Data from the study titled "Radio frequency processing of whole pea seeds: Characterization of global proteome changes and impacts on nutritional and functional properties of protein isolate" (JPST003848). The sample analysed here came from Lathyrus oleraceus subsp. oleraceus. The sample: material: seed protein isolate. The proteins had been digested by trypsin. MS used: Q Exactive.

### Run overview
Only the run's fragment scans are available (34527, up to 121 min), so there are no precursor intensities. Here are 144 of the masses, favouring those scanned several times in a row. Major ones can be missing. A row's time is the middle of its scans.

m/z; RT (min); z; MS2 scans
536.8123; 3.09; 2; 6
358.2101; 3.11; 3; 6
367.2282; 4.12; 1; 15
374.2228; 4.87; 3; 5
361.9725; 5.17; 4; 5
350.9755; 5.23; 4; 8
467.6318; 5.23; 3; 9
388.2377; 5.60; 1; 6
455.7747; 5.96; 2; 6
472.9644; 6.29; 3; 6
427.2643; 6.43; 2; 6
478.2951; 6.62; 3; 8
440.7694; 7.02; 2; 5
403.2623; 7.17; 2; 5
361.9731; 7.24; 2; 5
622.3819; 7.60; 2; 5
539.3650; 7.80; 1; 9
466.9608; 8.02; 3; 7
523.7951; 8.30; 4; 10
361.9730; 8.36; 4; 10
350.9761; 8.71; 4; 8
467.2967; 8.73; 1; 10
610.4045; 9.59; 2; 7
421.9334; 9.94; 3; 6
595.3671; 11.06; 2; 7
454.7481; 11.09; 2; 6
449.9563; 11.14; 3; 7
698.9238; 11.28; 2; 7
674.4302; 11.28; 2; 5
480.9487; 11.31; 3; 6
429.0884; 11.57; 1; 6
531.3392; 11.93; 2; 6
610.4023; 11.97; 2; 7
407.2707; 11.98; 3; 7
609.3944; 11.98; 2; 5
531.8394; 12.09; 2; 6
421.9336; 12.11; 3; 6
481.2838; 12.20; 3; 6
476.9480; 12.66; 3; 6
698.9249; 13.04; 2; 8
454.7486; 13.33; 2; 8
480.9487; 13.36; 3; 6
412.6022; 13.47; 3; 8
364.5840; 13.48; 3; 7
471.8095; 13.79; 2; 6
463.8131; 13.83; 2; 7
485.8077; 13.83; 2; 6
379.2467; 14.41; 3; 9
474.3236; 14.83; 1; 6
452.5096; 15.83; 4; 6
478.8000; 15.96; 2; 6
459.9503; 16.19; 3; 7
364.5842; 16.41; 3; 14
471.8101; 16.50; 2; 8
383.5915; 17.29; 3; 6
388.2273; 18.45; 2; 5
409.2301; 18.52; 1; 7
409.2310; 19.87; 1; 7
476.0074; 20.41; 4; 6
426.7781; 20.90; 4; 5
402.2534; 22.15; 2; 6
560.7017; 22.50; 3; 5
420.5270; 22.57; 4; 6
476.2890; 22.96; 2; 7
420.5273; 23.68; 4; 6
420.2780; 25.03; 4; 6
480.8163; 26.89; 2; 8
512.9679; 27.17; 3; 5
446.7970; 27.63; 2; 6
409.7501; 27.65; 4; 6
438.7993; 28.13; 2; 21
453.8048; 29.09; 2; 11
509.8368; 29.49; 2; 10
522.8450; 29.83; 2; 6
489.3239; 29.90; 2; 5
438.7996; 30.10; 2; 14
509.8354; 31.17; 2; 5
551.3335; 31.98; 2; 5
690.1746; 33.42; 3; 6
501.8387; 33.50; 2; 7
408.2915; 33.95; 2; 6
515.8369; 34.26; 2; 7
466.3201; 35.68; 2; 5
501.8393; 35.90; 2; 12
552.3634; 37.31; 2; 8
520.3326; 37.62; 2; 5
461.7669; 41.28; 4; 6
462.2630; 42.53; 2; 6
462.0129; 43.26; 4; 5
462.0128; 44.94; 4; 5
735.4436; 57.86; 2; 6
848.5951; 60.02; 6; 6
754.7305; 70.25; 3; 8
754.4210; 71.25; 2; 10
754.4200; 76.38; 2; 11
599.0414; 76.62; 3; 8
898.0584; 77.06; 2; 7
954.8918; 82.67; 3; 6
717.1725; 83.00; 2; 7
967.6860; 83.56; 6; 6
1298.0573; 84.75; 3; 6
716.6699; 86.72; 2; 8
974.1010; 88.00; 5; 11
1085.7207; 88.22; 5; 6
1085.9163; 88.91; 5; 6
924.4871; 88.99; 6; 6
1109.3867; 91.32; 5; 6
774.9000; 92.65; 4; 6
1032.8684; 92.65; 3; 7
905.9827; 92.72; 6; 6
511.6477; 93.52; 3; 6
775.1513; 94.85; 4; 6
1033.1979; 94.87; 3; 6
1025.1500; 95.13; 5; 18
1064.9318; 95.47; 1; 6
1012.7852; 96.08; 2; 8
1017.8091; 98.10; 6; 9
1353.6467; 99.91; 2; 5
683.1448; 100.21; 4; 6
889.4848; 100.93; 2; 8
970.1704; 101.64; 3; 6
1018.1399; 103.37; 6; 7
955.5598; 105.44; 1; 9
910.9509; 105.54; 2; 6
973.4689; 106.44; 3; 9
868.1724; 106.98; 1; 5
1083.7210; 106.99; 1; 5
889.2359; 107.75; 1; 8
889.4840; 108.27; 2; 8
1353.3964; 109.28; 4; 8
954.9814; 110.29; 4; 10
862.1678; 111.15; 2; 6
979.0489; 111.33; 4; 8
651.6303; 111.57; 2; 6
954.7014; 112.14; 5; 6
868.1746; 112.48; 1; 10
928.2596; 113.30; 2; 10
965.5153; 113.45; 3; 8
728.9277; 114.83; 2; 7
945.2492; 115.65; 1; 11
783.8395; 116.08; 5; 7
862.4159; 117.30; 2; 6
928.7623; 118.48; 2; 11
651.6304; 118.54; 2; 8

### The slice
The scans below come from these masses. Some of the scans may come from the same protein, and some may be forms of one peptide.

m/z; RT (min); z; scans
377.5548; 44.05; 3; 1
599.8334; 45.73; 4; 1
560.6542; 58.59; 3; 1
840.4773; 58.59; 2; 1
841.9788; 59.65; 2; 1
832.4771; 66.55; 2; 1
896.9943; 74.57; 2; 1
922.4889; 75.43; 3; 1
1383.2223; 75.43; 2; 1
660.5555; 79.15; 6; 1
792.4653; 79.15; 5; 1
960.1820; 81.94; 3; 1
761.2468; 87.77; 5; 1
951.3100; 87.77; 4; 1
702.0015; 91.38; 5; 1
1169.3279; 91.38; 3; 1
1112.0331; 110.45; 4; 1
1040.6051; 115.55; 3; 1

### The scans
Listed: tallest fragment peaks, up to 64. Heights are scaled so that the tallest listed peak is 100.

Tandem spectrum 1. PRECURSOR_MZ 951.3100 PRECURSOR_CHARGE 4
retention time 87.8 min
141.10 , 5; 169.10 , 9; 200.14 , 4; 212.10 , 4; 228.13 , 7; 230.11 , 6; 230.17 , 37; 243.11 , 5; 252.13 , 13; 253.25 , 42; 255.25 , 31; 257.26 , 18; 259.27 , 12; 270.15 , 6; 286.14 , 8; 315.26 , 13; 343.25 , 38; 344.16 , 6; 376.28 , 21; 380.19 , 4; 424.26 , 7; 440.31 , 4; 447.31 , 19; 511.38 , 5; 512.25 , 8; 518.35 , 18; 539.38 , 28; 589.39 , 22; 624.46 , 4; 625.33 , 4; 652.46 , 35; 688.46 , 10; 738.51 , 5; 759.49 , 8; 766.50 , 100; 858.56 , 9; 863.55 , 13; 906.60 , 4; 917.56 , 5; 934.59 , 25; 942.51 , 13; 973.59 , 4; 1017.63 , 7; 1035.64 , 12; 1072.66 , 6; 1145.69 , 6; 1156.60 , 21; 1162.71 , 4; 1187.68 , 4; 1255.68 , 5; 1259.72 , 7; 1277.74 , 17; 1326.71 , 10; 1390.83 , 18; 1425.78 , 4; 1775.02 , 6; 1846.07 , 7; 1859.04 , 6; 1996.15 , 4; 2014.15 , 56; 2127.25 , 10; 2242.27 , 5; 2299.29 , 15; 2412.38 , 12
Possible peptides: {"[TMT6plex]-IPVINPATQNIIGDIPAATK[TMT6plex]EDVDVAVAAAK[TMT6plex]": "99%"}
Ion assignments: 141.10 is PA-CO internal, 169.10 is PA internal, 200.14 is IN-CO internal, 212.10 is NP internal, 228.13 is IN internal, 230.11 is TQ internal, 230.17 is whole tag, 243.11 is QN internal, 252.13 is PAT-H2O internal, 270.15 is PAT internal, 286.14 is IGD internal, 315.26 is a1+, 343.25 is b1+, 344.16 is TQN internal, 376.28 is y1+, 424.26 is PVIN internal, 440.31 is b2+, 447.31 is y2+, 511.38 is a3+, 512.25 is PATQN internal, 518.35 is y3+, 539.38 is b3+, 589.39 is y4+, 624.46 is a4+, 625.33 is PATQNI internal, 652.46 is b4+, 688.46 is y5+, 738.51 is a5+, 759.49 is y6+, 766.50 is b5+, 858.56 is y7+, 863.55 is b6+, 906.60 is a7+, 917.56 is b7-NH3+, 934.59 is b7+, 973.59 is y8+, 1017.63 is b8-H2O+, 1035.64 is b8+, 1072.66 is y9+, 1145.69 is b9-H2O+, 1187.68 is y10+, 1259.72 is b10-H2O+, 1277.74 is b10+, 1390.83 is b11+, 1775.02 is y13+, 1846.07 is y14+, 1996.15 is y16-H2O+, 2014.15 is y16+, 2127.25 is y17+, 2242.27 is y18+, 2299.29 is y19+, 2412.38 is y20+

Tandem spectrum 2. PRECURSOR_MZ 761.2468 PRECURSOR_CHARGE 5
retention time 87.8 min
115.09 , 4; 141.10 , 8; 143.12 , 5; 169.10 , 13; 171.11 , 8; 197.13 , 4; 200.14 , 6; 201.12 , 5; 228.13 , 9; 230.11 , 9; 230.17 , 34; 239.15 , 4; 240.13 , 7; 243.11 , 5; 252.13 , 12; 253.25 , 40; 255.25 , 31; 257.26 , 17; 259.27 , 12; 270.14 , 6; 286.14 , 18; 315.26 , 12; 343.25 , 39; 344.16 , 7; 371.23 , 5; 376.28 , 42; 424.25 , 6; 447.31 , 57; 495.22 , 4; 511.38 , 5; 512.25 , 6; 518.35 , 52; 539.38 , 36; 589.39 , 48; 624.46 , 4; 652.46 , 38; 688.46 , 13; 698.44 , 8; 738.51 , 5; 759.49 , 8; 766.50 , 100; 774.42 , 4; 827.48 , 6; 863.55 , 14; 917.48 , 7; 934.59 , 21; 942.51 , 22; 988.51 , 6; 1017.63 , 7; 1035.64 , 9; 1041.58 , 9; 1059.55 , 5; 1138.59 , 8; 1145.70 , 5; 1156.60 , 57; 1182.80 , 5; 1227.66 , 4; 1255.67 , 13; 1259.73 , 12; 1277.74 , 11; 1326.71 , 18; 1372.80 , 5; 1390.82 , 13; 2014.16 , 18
Same neutral mass as scan 1, in a different charge state and at about the same time. The peaks in common include that scan's b11+, y1+, y2+, y3+, y4+, y5+, y6+ and y16+.
Possible peptides: {"[TMT6plex]-IPVINPATQNIIGDIPAATK[TMT6plex]EDVDVAVAAAK[TMT6plex]": "99%"}
Ion assignments: 141.10 is PA-CO internal, 143.12 is IG-CO internal, 169.10 is PA internal, 171.11 is IG internal, 197.13 is PV internal, 200.14 is IN-CO internal, 228.13 is IN internal, 230.11 is TQ internal, 230.17 is whole tag, 240.13 is PAA internal, 243.11 is QN internal, 252.13 is PAT-H2O internal, 270.14 is PAT internal, 286.14 is IGD internal, 315.26 is a1+, 343.25 is b1+, 344.16 is TQN internal, 376.28 is y1+, 424.25 is PVIN internal, 447.31 is y2+, 511.38 is a3+, 512.25 is PATQN internal, 518.35 is y3+, 539.38 is b3+, 589.39 is y4+, 624.46 is a4+, 652.46 is b4+, 688.46 is y5+, 698.44 is PAATK[TMT6plex] internal, 738.51 is a5+, 759.49 is y6+, 766.50 is b5+, 827.48 is PAATK[TMT6plex]E internal, 863.55 is b6+, 934.59 is b7+, 1017.63 is b8-H2O+, 1035.64 is b8+, 1145.70 is b9-H2O+, 1259.73 is b10-H2O+, 1277.74 is b10+, 1372.80 is b11-H2O+, 1390.82 is b11+, 2014.16 is y16+

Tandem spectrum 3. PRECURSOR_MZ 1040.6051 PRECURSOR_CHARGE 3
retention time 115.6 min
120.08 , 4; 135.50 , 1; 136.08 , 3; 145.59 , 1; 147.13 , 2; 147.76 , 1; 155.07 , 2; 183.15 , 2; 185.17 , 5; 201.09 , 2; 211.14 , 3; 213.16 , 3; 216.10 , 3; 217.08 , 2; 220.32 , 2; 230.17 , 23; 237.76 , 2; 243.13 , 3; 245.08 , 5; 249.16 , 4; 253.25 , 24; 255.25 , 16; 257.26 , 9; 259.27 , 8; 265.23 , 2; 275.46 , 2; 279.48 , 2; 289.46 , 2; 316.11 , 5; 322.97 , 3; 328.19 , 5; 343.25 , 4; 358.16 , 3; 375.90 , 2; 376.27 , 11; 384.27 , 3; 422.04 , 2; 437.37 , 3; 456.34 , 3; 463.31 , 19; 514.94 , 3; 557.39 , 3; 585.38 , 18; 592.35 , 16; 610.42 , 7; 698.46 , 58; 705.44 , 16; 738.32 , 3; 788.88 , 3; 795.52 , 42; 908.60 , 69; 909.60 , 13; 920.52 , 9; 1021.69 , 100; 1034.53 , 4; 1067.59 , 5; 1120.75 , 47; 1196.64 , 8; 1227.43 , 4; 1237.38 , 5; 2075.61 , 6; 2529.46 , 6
Possible peptides: {"[TMT6plex]-ILELPILVVLDEAYIEFSQIESK[TMT6plex]": "99%"}
Ion assignments: 120.08 is F immonium, 136.08 is Y immonium, 183.15 is LP-CO internal, 185.17 is LV-CO internal, 201.09 is EA internal, 211.14 is LP internal, 213.16 is LV internal, 216.10 is SQ internal, 217.08 is ES internal, 230.17 is whole tag, 243.13 is LE internal, 245.08 is DE internal, 316.11 is DEA internal, 328.19 is VLD internal, 343.25 is b1+, 358.16 is LDE internal, 376.27 is y1+, 456.34 is b2+, 463.31 is y2+, 557.39 is a3+, 585.38 is b3+, 592.35 is y3+, 698.46 is b4+, 705.44 is y4+, 795.52 is b5+, 908.60 is b6+, 920.52 is y6+, 1021.69 is b7+, 1067.59 is y7+, 1120.75 is b8+, 1196.64 is y8+

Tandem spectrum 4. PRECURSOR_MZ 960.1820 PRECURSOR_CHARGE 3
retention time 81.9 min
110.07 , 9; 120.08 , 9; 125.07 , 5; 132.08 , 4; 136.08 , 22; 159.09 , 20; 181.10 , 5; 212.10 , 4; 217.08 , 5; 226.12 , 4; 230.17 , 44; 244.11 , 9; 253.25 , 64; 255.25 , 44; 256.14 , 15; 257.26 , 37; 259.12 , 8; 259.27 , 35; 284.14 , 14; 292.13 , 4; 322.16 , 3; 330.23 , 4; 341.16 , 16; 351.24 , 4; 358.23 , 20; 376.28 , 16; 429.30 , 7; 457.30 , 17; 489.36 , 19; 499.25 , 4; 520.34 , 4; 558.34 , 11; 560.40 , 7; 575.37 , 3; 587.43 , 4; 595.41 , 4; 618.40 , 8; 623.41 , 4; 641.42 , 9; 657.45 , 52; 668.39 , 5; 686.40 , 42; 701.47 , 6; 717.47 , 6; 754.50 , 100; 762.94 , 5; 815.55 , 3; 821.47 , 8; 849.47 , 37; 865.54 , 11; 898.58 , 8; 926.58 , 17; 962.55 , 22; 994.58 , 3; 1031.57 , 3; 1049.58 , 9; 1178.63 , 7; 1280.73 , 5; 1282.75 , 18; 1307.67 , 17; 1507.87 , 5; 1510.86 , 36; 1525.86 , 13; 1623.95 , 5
Possible peptides: {"[TMT6plex]-QVTQYISEEPWGWYQPPAK[TMT6plex]L": "99%"}
Ion assignments: 136.08 is Y immonium, 159.09 is W immonium, 217.08 is SE internal, 226.12 is QP internal, 230.17 is whole tag, 244.11 is WG internal, 256.14 is PW-CO internal, 284.14 is PW internal, 292.13 is QY internal, 330.23 is a1+, 341.16 is PWG internal, 358.23 is b1+, 429.30 is a2+, 457.30 is b2+, 489.36 is y2+, 558.34 is b3+, 560.40 is y3+, 623.41 is PPAK[TMT6plex] internal, 657.45 is y4+, 668.39 is b4-H2O+, 686.40 is b4+, 754.50 is y5+, 821.47 is a5+, 849.47 is b5+, 865.54 is y6-NH3+, 962.55 is b6+, 1031.57 is b7-H2O+, 1049.58 is b7+, 1178.63 is b8+, 1307.67 is b9+

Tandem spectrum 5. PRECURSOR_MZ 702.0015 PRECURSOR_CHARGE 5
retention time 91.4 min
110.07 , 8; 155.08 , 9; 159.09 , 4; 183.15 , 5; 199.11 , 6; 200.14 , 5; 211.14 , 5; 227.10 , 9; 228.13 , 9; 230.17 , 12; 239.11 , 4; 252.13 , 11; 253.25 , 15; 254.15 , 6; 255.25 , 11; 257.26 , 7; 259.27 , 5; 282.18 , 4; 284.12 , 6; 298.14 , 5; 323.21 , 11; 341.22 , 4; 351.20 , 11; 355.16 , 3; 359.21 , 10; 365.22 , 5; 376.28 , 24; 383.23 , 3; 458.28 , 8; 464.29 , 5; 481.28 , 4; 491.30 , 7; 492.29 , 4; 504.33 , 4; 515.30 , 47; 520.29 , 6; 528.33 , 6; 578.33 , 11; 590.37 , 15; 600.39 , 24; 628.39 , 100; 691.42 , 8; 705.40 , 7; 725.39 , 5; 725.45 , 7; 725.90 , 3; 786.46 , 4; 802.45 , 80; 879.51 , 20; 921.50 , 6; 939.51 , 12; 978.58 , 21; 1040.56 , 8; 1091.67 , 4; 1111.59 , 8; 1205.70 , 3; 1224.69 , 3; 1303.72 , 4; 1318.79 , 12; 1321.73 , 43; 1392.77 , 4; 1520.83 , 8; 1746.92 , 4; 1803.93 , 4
Possible peptides: {"[TMT6plex]-EVGLPPGVLNILTGLGPEAGAPLATHPDVDK[TMT6plex]": "99%"}
Ion assignments: 110.07 is H immonium, 155.08 is PG internal, 183.15 is LP-CO internal, 199.11 is PE-CO internal, 200.14 is LN-CO internal, 211.14 is LP internal, 227.10 is PE internal, 228.13 is LN internal, 230.17 is whole tag, 239.11 is TH internal, 252.13 is PPG internal, 254.15 is PGV internal, 282.18 is APL internal, 284.12 is GPE internal, 298.14 is PEA internal, 341.22 is LNI internal, 351.20 is PPGV internal, 355.16 is GPEA internal, 359.21 is b1+, 365.22 is GLPP internal, 376.28 is y1+, 383.23 is PLAT internal, 458.28 is b2+, 464.29 is PPGVL internal, 481.28 is PGVLN internal, 491.30 is y2+, 515.30 is b3+, 520.29 is PLATH internal, 578.33 is PPGVLN internal, 590.37 is y3+, 600.39 is a4+, 628.39 is b4+, 705.40 is y4+, 802.45 is y5+, 879.51 is b7+, 921.50 is y6-H2O+, 939.51 is y6+, 978.58 is b8+, 1040.56 is y7+, 1091.67 is b9+, 1111.59 is y8+, 1205.70 is b10+, 1224.69 is y9+, 1303.72 is y10-H2O+, 1318.79 is b11+, 1321.73 is y10+, 1392.77 is y11+, 1520.83 is y13+, 1746.92 is y15+, 1803.93 is y16+

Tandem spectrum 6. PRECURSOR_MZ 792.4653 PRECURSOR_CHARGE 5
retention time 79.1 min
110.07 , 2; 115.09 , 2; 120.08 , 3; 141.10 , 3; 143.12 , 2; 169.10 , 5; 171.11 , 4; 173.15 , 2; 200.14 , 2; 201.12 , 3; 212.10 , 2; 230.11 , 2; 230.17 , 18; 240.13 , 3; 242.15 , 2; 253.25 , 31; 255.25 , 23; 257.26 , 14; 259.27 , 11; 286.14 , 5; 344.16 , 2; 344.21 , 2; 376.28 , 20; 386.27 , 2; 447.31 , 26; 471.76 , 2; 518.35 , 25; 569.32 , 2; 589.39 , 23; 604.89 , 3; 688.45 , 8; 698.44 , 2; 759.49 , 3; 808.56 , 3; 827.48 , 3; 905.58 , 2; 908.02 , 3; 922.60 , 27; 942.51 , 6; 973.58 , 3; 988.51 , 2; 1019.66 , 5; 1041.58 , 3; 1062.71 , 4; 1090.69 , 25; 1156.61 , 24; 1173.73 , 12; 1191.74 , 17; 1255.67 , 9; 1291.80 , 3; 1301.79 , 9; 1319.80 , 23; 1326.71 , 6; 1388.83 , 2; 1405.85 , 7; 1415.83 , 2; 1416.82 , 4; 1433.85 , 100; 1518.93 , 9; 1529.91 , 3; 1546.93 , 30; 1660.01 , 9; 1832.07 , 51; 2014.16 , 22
Compared with scan 1, the neutral mass is about 156.08 Da heavier. The peaks in common include scan 1's y1+, y2+, y3+, y4+, y5+, y6+, y8+ and y16+. Shifted by that mass: scan 1's b6+ to 1019.66 (b7+ here), b7+ to 1090.69 (b8+ here), b8+ to 1191.74 (b9+ here), b10+ to 1433.85 (b11+ here), b11+ to 1546.93 (b12+ here).
Possible peptides: {"[TMT6plex]-RIPVINPATQNIIGDIPAATK[TMT6plex]EDVDVAVAAAK[TMT6plex]": "99%"}
Ion assignments: 141.10 is PA-CO internal, 143.12 is IG-CO internal, 169.10 is PA internal, 171.11 is IG internal, 212.10 is NP internal, 230.11 is TQ internal, 230.17 is whole tag, 240.13 is PAA internal, 242.15 is AVA internal, 286.14 is IGD internal, 344.16 is TQN internal, 376.28 is y1+, 386.27 is b1+, 447.31 is y2+, 518.35 is y3+, 589.39 is y4+, 688.45 is y5+, 698.44 is PAATK[TMT6plex] internal, 759.49 is y6+, 808.56 is b5+, 827.48 is PAATK[TMT6plex]E internal, 905.58 is b6-NH3+, 908.02 is b15-NH3++, 922.60 is b6+, 973.58 is y8+, 1019.66 is b7+, 1090.69 is b8+, 1173.73 is b9-H2O+, 1191.74 is b9+, 1291.80 is a10+, 1301.79 is b10-H2O+, 1319.80 is b10+, 1405.85 is a11+, 1415.83 is b11-H2O+, 1416.82 is b11-NH3+, 1433.85 is b11+, 1518.93 is a12+, 1529.91 is b12-NH3+, 1546.93 is b12+, 1660.01 is b13+, 1832.07 is b15+, 2014.16 is y16+

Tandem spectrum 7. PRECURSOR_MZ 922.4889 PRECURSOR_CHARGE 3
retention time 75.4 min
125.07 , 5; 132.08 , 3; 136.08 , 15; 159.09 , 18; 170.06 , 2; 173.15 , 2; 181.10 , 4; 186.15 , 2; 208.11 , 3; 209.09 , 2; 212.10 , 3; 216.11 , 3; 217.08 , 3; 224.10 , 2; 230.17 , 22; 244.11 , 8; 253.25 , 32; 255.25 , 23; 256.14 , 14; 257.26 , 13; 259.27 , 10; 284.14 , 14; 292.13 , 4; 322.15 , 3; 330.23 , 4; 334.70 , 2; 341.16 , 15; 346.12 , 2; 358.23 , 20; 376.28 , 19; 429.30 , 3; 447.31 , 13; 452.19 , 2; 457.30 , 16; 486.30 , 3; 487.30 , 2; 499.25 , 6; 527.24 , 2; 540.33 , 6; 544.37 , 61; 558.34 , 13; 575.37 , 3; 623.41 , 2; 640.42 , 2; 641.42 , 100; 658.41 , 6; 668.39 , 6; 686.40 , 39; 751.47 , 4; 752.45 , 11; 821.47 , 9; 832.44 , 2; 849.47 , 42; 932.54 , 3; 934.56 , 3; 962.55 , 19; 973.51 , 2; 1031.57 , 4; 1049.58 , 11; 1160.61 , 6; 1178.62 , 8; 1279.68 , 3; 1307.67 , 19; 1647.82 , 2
Relative to scan 4, the neutral mass is about 113.08 Da lighter. Recurring here: scan 4's b2+, b3+, b4+, b5+, b6+, b7+, b8+ and b9+. Shifted by that mass: that scan's y2+ to 376.28 (y1+ here), y3+ to 447.31 (y2+ here), y4+ to 544.37 (y3+ here), y5+ to 641.42 (y4+ here).
Possible peptides: {"[TMT6plex]-QVTQYISEEPWGWYQPPAK[TMT6plex]": "99%"}
Ion assignments: 136.08 is Y immonium, 159.09 is W immonium, 216.11 is WG-CO internal, 217.08 is SE internal, 230.17 is whole tag, 244.11 is WG internal, 256.14 is PW-CO internal, 284.14 is PW internal, 292.13 is QY internal, 330.23 is a1+, 341.16 is PWG internal, 346.12 is SEE internal, 358.23 is b1+, 376.28 is y1+, 429.30 is a2+, 447.31 is y2+, 457.30 is b2+, 527.24 is PWGW internal, 540.33 is b3-H2O+, 544.37 is y3+, 558.34 is b3+, 623.41 is y4-H2O+, 641.42 is y4+, 658.41 is a4+, 668.39 is b4-H2O+, 686.40 is b4+, 752.45 is y5-NH3+, 821.47 is a5+, 832.44 is b5-NH3+, 849.47 is b5+, 932.54 is y6+, 934.56 is a6+, 962.55 is b6+, 1031.57 is b7-H2O+, 1049.58 is b7+, 1160.61 is b8-H2O+, 1178.62 is b8+, 1279.68 is a9+, 1307.67 is b9+, 1647.82 is b12+

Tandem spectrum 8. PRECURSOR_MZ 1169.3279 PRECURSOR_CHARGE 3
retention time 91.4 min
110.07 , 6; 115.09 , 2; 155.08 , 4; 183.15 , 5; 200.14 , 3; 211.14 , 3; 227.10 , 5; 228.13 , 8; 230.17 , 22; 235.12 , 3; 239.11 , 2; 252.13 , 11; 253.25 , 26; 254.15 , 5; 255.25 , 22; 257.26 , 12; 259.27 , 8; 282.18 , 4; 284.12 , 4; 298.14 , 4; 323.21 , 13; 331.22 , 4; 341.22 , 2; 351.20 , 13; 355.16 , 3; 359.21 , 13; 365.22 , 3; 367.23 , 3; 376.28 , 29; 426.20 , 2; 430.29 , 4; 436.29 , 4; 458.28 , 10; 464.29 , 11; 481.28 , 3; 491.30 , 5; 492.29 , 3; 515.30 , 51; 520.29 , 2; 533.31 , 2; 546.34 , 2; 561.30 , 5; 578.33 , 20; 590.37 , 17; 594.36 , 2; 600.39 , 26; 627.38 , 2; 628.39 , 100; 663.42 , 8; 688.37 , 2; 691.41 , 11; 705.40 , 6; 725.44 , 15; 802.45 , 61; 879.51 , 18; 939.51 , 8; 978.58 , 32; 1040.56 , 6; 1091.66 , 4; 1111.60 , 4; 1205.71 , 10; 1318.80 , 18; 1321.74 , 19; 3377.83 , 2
The same neutral mass as scan 5, in a different charge state and at about the same time. Shared peaks include scan 5's y2+, y3+, y4+, y5+, y6+, y7+, y8+ and y10+.
Possible peptides: {"[TMT6plex]-EVGLPPGVLNILTGLGPEAGAPLATHPDVDK[TMT6plex]": "99%"}
Ion assignments: 110.07 is H immonium, 155.08 is PG internal, 183.15 is LP-CO internal, 200.14 is LN-CO internal, 211.14 is LP internal, 227.10 is PE internal, 228.13 is LN internal, 230.17 is whole tag, 235.12 is HP internal, 239.11 is TH internal, 252.13 is PPG internal, 254.15 is PGV internal, 282.18 is APL internal, 284.12 is GPE internal, 298.14 is PEA internal, 331.22 is a1+, 341.22 is LNI internal, 351.20 is PPGV internal, 355.16 is GPEA internal, 359.21 is b1+, 365.22 is GLPP internal, 367.23 is VGLP internal, 376.28 is y1+, 426.20 is PEAGA internal, 430.29 is a2+, 458.28 is b2+, 464.29 is PPGVL internal, 481.28 is PGVLN internal, 491.30 is y2+, 515.30 is b3+, 520.29 is PLATH internal, 578.33 is PPGVLN internal, 590.37 is y3+, 594.36 is PGVLNI internal, 600.39 is a4+, 628.39 is b4+, 688.37 is y4-NH3+, 705.40 is y4+, 725.44 is b5+, 802.45 is y5+, 879.51 is b7+, 939.51 is y6+, 978.58 is b8+, 1040.56 is y7+, 1091.66 is b9+, 1111.60 is y8+, 1205.71 is b10+, 1318.80 is b11+, 1321.74 is y10+

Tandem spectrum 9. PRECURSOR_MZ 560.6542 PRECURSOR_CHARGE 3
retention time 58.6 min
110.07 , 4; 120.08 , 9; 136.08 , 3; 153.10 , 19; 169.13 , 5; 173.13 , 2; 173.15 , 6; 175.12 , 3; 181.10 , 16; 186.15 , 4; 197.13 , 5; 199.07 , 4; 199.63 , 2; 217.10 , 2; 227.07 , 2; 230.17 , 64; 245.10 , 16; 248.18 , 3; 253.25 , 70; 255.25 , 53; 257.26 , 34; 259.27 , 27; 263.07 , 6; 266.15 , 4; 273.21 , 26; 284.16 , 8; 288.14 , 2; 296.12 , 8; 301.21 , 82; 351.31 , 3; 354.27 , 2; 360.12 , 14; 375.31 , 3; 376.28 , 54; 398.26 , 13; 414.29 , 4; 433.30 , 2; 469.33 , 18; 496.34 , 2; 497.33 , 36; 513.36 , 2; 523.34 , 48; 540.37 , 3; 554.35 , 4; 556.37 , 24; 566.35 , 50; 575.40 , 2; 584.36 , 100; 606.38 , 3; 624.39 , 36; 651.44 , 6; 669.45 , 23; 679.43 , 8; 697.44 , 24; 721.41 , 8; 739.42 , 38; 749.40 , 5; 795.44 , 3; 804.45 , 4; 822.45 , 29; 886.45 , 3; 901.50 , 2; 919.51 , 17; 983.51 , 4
Possible peptides: {"[TMT6plex]-APVSLPM[Oxidation]DTFK[TMT6plex]": "99%"}
Ion assignments: 120.08 is F immonium, 169.13 is PV-CO internal, 197.13 is PV internal, 217.10 is PM[Oxidation]-CO internal, 230.17 is whole tag, 245.10 is PM[Oxidation] internal, 263.07 is M[Oxidation]D internal, 266.15 is PVS-H2O internal, 273.21 is a1+, 284.16 is PVS internal, 301.21 is b1+, 360.12 is PM[Oxidation]D internal, 376.28 is y1+, 398.26 is b2+, 469.33 is a3+, 497.33 is b3+, 523.34 is y2+, 556.37 is a4+, 566.35 is b4-H2O+, 584.36 is b4+, 606.38 is y3-H2O+, 624.39 is y3+, 669.45 is a5+, 679.43 is b5-H2O+, 697.44 is b5+, 721.41 is y4-H2O+, 739.42 is y4+, 822.45 is y5-CH4SO+, 886.45 is y5+, 919.51 is y6-CH4SO+, 983.51 is y6+

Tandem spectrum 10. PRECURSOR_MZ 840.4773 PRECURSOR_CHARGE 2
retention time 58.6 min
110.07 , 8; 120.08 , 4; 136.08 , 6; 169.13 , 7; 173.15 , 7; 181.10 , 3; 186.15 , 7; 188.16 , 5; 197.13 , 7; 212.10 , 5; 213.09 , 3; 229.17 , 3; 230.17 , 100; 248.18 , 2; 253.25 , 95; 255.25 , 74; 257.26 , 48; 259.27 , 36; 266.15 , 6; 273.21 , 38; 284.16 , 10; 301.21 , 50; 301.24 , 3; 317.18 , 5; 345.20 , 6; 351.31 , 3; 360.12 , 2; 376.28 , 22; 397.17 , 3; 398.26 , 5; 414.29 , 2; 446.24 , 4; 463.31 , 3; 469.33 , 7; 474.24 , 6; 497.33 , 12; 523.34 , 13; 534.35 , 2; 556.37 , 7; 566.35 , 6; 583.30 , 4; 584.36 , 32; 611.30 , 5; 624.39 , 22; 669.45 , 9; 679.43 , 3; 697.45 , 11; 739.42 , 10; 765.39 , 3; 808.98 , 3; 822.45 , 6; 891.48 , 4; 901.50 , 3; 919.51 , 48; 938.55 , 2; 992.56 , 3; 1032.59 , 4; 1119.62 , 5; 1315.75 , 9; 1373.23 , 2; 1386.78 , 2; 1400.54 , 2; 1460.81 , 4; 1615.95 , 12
Same neutral mass as scan 9, at another charge and at about the same time. The peaks in common include that scan's b2+, b3+, b4+, b5+, y1+, y2+, y3+ and y4+.
Possible peptides: {"[TMT6plex]-APVSLPM[Oxidation]DTFK[TMT6plex]": "99%"}
Ion assignments: 120.08 is F immonium, 230.17 is whole tag, 266.15 is PVS-H2O internal, 273.21 is a1+, 284.16 is PVS internal, 301.21 is b1+, 360.12 is PM[Oxidation]D internal, 376.28 is y1+, 398.26 is b2+, 469.33 is a3+, 497.33 is b3+, 523.34 is y2+, 556.37 is a4+, 566.35 is b4-H2O+, 584.36 is b4+, 624.39 is y3+, 669.45 is a5+, 679.43 is b5-H2O+, 697.45 is b5+, 739.42 is y4+, 822.45 is y5-CH4SO+, 919.51 is y6-CH4SO+, 992.56 is b8-CH4SO+, 1032.59 is y7-CH4SO+, 1119.62 is y8-CH4SO+, 1315.75 is y10-CH4SO+

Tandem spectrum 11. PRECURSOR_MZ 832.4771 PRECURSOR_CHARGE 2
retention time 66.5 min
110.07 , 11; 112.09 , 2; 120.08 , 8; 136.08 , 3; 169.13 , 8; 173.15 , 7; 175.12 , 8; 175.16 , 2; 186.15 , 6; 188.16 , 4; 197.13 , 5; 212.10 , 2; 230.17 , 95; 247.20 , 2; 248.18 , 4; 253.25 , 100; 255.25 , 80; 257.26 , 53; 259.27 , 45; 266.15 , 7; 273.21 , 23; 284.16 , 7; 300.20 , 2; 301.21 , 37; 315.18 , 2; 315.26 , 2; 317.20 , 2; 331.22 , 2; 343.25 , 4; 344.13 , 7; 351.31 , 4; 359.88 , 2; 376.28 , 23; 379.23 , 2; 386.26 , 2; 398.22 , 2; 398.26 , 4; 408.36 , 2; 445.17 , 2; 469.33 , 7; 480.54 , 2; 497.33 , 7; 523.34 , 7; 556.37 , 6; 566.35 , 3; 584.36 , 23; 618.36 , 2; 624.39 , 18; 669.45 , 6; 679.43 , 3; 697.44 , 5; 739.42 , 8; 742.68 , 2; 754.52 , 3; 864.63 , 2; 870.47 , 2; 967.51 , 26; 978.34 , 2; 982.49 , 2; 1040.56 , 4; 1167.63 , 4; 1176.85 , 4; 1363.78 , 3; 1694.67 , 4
Relative to scan 10, the neutral mass is about 16.00 Da lighter. The peaks in common include that scan's b2+, b3+, b4+, b5+, y1+, y2+, y3+ and y4+.
Possible peptides: {"[TMT6plex]-APVSLPMDTFK[TMT6plex]": "99%"}
Ion assignments: 120.08 is F immonium, 230.17 is whole tag, 266.15 is PVS-H2O internal, 273.21 is a1+, 284.16 is PVS internal, 301.21 is b1+, 344.13 is PMD internal, 376.28 is y1+, 398.26 is b2+, 445.17 is PMDT internal, 469.33 is a3+, 497.33 is b3+, 523.34 is y2+, 556.37 is a4+, 566.35 is b4-H2O+, 584.36 is b4+, 624.39 is y3+, 669.45 is a5+, 679.43 is b5-H2O+, 697.44 is b5+, 739.42 is y4+, 967.51 is y6+, 1040.56 is b8+, 1167.63 is y8+

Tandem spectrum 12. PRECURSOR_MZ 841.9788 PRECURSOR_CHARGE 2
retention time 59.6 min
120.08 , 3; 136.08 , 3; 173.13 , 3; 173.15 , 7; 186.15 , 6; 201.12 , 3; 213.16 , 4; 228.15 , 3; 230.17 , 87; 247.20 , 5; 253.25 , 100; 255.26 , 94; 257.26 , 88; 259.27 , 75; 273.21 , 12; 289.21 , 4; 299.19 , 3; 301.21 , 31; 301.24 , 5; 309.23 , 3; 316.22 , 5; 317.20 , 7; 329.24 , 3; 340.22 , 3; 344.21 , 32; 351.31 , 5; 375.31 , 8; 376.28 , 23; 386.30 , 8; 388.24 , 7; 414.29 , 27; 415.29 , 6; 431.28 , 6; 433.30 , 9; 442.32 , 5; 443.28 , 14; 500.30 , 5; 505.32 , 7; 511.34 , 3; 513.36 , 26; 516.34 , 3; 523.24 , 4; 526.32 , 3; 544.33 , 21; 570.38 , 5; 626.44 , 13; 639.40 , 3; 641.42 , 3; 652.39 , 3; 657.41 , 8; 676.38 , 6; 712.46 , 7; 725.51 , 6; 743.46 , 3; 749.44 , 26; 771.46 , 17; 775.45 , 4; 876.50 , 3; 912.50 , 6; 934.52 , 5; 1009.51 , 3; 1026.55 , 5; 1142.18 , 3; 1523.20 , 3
Possible peptides: {"[TMT6plex]-NVTINYPFEK[TMT6plex]": "99%"}
Ion assignments: 120.08 is F immonium, 136.08 is Y immonium, 230.17 is whole tag, 316.22 is a1+, 344.21 is b1+, 376.28 is y1+, 415.29 is a2+, 443.28 is b2+, 505.32 is y2+, 516.34 is a3+, 526.32 is b3-H2O+, 544.33 is b3+, 639.40 is b4-H2O+, 652.39 is y3+, 657.41 is b4+, 743.46 is a5+, 749.44 is y4+, 771.46 is b5+, 912.50 is y5+, 934.52 is b6+, 1009.51 is y6-NH3+, 1026.55 is y6+

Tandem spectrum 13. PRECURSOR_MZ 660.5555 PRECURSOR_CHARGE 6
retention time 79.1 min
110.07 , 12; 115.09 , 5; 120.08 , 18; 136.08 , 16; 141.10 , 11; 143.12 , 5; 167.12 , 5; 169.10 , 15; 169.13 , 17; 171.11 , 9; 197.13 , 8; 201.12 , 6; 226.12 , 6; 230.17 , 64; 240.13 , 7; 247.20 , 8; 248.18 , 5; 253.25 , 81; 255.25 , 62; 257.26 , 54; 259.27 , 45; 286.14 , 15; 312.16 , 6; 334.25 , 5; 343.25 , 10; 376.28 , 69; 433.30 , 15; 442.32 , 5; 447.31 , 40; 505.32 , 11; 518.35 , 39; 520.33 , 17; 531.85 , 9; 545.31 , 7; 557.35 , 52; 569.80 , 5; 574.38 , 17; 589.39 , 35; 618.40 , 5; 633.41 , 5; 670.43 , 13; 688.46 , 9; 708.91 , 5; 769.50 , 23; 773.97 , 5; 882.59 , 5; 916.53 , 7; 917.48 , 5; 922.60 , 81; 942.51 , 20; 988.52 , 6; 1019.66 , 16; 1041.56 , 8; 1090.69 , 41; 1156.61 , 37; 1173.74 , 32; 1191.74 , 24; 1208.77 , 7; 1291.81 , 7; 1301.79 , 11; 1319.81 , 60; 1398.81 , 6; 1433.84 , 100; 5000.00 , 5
Same neutral mass as scan 6, in a different charge state and at about the same time. Shared peaks include that scan's b9+, b10+, b11+, y1+, y2+, y3+, y4+ and y5+.
Possible peptides: {"[TMT6plex]-RIPVINPATQNIIGDIPAATK[TMT6plex]EDVDVAVAAAK[TMT6plex]": "90%"}
Ion assignments: 141.10 is PA-CO internal, 143.12 is IG-CO internal, 169.10 is PA internal, 169.13 is PV-CO internal, 171.11 is IG internal, 197.13 is PV internal, 230.17 is whole tag, 240.13 is PAA internal, 286.14 is IGD internal, 376.28 is y1+, 447.31 is y2+, 518.35 is y3+, 589.39 is y4+, 688.46 is y5+, 708.91 is b11-NH3++, 773.97 is b12++, 916.53 is b15++, 922.60 is b6+, 1019.66 is b7+, 1090.69 is b8+, 1173.74 is b9-H2O+, 1191.74 is b9+, 1291.81 is a10+, 1301.79 is b10-H2O+, 1319.81 is b10+, 1433.84 is b11+

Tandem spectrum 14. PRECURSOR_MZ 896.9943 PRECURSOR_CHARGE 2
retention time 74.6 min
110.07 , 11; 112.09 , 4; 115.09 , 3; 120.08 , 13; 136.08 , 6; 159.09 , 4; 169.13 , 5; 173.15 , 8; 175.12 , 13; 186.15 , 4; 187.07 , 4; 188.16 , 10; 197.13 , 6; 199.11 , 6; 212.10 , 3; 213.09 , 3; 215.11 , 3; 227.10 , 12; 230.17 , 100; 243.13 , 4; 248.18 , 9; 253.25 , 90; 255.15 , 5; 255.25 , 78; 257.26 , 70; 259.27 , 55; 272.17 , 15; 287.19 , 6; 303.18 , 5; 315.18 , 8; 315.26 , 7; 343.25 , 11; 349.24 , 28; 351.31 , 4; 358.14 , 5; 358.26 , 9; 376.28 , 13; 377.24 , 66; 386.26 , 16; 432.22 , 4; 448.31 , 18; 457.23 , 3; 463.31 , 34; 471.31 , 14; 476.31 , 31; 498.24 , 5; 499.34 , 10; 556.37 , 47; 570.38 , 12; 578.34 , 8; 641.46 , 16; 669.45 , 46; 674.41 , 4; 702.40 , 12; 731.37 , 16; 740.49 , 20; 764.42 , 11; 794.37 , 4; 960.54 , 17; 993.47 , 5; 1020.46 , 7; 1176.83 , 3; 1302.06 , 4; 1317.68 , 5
Possible peptides: {"[TMT6plex]-FVPEMPVWDSK[TMT6plex]": "99%"}
Ion assignments: 120.08 is F immonium, 159.09 is W immonium, 230.17 is whole tag, 349.24 is a1+, 358.14 is PEM internal, 358.26 is y1-H2O+, 376.28 is y1+, 377.24 is b1+, 448.31 is a2+, 463.31 is y2+, 476.31 is b2+, 498.24 is PVWD internal, 578.34 is y3+, 674.41 is a4+, 702.40 is b4+, 764.42 is y4+, 960.54 is y6+, 1317.68 is y9+

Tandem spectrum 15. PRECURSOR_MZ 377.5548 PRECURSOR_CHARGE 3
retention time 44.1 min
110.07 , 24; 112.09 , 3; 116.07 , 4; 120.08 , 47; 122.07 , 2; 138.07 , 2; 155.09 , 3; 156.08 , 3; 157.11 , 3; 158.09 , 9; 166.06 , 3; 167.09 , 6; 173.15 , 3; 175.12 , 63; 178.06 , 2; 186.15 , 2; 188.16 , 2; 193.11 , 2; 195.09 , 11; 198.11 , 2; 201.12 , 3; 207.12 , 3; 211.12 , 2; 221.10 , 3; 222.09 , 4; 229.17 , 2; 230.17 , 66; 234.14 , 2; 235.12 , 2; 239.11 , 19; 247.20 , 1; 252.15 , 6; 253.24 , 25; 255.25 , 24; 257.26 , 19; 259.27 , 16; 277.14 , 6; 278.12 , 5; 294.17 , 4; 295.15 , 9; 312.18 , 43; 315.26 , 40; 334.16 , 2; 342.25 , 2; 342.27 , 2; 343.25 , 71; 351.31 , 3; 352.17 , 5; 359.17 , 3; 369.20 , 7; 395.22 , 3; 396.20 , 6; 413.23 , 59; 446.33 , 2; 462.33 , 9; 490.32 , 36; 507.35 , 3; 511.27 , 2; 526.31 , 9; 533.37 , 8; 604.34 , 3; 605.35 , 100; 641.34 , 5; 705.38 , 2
Possible peptides: {"[TMT6plex]-LFDITHR": "50%", "[TMT6plex]-IFDITHR": "50%"}
Ion assignments, taking the likeliest candidate: 110.07 is H immonium, 112.09 is R-NH3 immonium, 120.08 is F immonium, 157.11 is y1-H2O+, 158.09 is y1-NH3+, 175.12 is y1+, 198.11 is y3-H2O++, 207.12 is y3++, 211.12 is TH-CO internal, 221.10 is TH-H2O internal, 230.17 is whole tag, 239.11 is TH internal, 294.17 is y2-H2O+, 295.15 is y2-NH3+, 312.18 is y2+, 315.26 is a1+, 343.25 is b1+, 395.22 is y3-H2O+, 396.20 is y3-NH3+, 413.23 is y3+, 462.33 is a2+, 490.32 is b2+, 526.31 is y4+, 605.35 is b3+, 641.34 is y5+

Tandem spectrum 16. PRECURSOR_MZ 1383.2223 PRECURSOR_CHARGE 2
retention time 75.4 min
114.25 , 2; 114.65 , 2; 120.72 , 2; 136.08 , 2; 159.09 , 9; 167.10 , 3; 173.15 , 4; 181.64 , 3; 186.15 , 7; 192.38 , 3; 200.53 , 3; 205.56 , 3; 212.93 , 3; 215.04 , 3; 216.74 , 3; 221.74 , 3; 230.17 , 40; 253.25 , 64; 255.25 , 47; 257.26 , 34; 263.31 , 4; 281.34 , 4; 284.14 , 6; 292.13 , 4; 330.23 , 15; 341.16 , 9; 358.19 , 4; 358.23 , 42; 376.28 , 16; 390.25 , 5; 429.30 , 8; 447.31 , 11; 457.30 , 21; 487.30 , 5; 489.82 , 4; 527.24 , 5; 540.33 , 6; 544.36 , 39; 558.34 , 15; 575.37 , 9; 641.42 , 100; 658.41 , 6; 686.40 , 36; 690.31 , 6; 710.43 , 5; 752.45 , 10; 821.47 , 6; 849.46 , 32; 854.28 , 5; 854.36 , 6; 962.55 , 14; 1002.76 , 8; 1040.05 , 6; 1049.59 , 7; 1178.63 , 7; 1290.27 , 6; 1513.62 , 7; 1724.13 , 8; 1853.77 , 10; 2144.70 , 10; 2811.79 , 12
The same neutral mass as scan 7, at another charge and at about the same time. The peaks in common include that scan's b5+, b6+, b7+, b8+, y1+, y2+, y3+ and y4+.
Possible peptides: {"[TMT6plex]-QVTQYISEEPWGWYQPPAK[TMT6plex]": "99%"}
Ion assignments: 136.08 is Y immonium, 159.09 is W immonium, 230.17 is whole tag, 284.14 is PW internal, 292.13 is QY internal, 330.23 is a1+, 341.16 is PWG internal, 358.23 is b1+, 376.28 is y1+, 429.30 is a2+, 447.31 is y2+, 457.30 is b2+, 527.24 is PWGW internal, 540.33 is b3-H2O+, 544.36 is y3+, 558.34 is b3+, 641.42 is y4+, 658.41 is a4+, 686.40 is b4+, 690.31 is PWGWY internal, 752.45 is y5-NH3+, 821.47 is a5+, 849.46 is b5+, 962.55 is b6+, 1049.59 is b7+, 1178.63 is b8+

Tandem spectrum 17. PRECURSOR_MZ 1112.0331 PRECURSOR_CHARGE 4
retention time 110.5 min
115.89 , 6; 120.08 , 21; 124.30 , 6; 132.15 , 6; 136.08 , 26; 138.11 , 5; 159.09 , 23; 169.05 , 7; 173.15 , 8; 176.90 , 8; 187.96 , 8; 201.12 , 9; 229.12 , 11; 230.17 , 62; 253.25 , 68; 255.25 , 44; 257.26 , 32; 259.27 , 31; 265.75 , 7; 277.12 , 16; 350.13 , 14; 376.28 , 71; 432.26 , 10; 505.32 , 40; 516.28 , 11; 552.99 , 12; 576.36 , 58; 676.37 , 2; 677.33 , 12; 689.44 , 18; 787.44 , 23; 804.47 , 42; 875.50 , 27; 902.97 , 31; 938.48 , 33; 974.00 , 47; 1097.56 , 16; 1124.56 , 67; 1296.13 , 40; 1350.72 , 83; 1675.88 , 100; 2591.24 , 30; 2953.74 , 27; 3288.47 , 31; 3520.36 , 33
Possible peptides: {"[+229.1629]-LESIDC[+45.9877]GK[+229.1629]PLDEAAWDIDDVAGC[+45.9877]FEYYADLAEK[+229.1629] via the M+1 peak": "90%"}
Ion assignments: 120.08 is F immonium, 136.08 is Y immonium, 159.09 is W immonium, 201.12 is SI internal, 229.12 is ID internal, 230.17 is whole tag, 277.12 is FE internal, 350.13 is YAD internal, 376.28 is y1+, 505.32 is y2+, 576.36 is y3+, 689.44 is y4+, 787.44 is b5+, 804.47 is y5+, 875.50 is y6+, 902.97 is b12++, 938.48 is b13++, 974.00 is b14++, 1124.56 is b16++, 1296.13 is b19++, 1350.72 is b8+, 1675.88 is b11+, 2591.24 is b19+

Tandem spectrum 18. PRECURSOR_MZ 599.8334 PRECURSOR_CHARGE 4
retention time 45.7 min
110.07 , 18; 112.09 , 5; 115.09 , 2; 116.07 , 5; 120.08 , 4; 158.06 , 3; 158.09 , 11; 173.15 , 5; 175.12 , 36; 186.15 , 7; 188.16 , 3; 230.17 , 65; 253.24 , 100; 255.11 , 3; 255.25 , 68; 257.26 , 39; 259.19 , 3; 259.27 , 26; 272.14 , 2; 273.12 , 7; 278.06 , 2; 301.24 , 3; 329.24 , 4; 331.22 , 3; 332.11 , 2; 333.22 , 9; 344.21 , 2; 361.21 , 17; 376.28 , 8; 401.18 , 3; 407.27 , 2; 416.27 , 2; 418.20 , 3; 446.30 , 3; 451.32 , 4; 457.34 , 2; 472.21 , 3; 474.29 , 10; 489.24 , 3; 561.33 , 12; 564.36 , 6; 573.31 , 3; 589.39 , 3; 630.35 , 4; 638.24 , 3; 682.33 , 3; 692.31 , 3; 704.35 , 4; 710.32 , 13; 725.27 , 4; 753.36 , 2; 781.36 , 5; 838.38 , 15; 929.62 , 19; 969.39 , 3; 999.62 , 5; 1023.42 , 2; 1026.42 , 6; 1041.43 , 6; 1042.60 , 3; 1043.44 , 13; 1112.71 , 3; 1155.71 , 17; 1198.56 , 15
Possible peptides: {"[TMT6plex]-VSVGK[TMT6plex]PEHTDALMNGLNR": "85%"}
Ion assignments: 110.07 is H immonium, 112.09 is R-NH3 immonium, 158.09 is y1-NH3+, 175.12 is y1+, 230.17 is whole tag, 272.14 is y2-NH3+, 301.24 is a1+, 329.24 is b1+, 416.27 is b2+, 573.31 is y5+, 704.35 is y6+, 929.62 is b5+, 1155.71 is b7+

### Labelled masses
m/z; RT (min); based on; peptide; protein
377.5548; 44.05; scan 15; [TMT6plex]-LFDITHR (I or L uncertain); Cyclase-like protein 2 (A0A9D4WE86)
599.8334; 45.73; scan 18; [TMT6plex]-VSVGK[TMT6plex]PEHTDALMNGLNR; histidinol-phosphate transaminase (A0A9D5BHR9)
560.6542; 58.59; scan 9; [TMT6plex]-APVSLPM[Oxidation]DTFK[TMT6plex]; AMADH2
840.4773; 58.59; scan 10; [TMT6plex]-APVSLPM[Oxidation]DTFK[TMT6plex]; AMADH2
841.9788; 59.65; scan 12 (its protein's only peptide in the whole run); [TMT6plex]-NVTINYPFEK[TMT6plex]; 4Fe-4S ferredoxin-type domain-containing protein (A0A9D5AST5) (rests on one peptide)
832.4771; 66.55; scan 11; [TMT6plex]-APVSLPMDTFK[TMT6plex]; AMADH2
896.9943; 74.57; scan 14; [TMT6plex]-FVPEMPVWDSK[TMT6plex]; Cyclase-like protein 2 (A0A9D4WE86)
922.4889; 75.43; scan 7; [TMT6plex]-QVTQYISEEPWGWYQPPAK[TMT6plex]; AMADH2
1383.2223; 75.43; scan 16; [TMT6plex]-QVTQYISEEPWGWYQPPAK[TMT6plex]; AMADH2
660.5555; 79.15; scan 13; [TMT6plex]-RIPVINPATQNIIGDIPAATK[TMT6plex]EDVDVAVAAAK[TMT6plex]; AMADH2
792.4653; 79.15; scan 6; [TMT6plex]-RIPVINPATQNIIGDIPAATK[TMT6plex]EDVDVAVAAAK[TMT6plex]; AMADH2
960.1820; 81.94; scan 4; [TMT6plex]-QVTQYISEEPWGWYQPPAK[TMT6plex]L; AMADH2
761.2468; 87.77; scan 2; [TMT6plex]-IPVINPATQNIIGDIPAATK[TMT6plex]EDVDVAVAAAK[TMT6plex]; AMADH2
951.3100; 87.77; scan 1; [TMT6plex]-IPVINPATQNIIGDIPAATK[TMT6plex]EDVDVAVAAAK[TMT6plex]; AMADH2
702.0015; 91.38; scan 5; [TMT6plex]-EVGLPPGVLNILTGLGPEAGAPLATHPDVDK[TMT6plex]; AMADH2
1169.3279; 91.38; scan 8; [TMT6plex]-EVGLPPGVLNILTGLGPEAGAPLATHPDVDK[TMT6plex]; AMADH2
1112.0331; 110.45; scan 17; [+229.1629]-LESIDC[+45.9877]GK[+229.1629]PLDEAAWDIDDVAGC[+45.9877]FEYYADLAEK[+229.1629] via the M+1 peak; AMADH2
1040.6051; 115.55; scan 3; [TMT6plex]-ILELPILVVLDEAYIEFSQIESK[TMT6plex]; histidinol-phosphate transaminase (A0A9D5BHR9)

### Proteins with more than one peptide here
- Scans 1, 2, 4, 5, 6, 7, 8, 9, 10, 11, 13, 16 and 17: 7 peptides of Aminoaldehyde dehydrogenase 2, peroxisomal (AMADH2, Q93YB2). These scans cover residues 24-55, 95-127, 134-144, 203-233 and 484-503 of its 503 residues.
- Scans 3 and 18: 2 peptides of histidinol-phosphate transaminase (KIW84_012469, A0A9D5BHR9). These scans cover residues 243-265 and 404-421 of its 424 residues.
- Scans 14 and 15: 2 peptides of Cyclase-like protein 2 (KIW84_065897, A0A9D4WE86). These scans cover residues 55-72 of its 269 residues.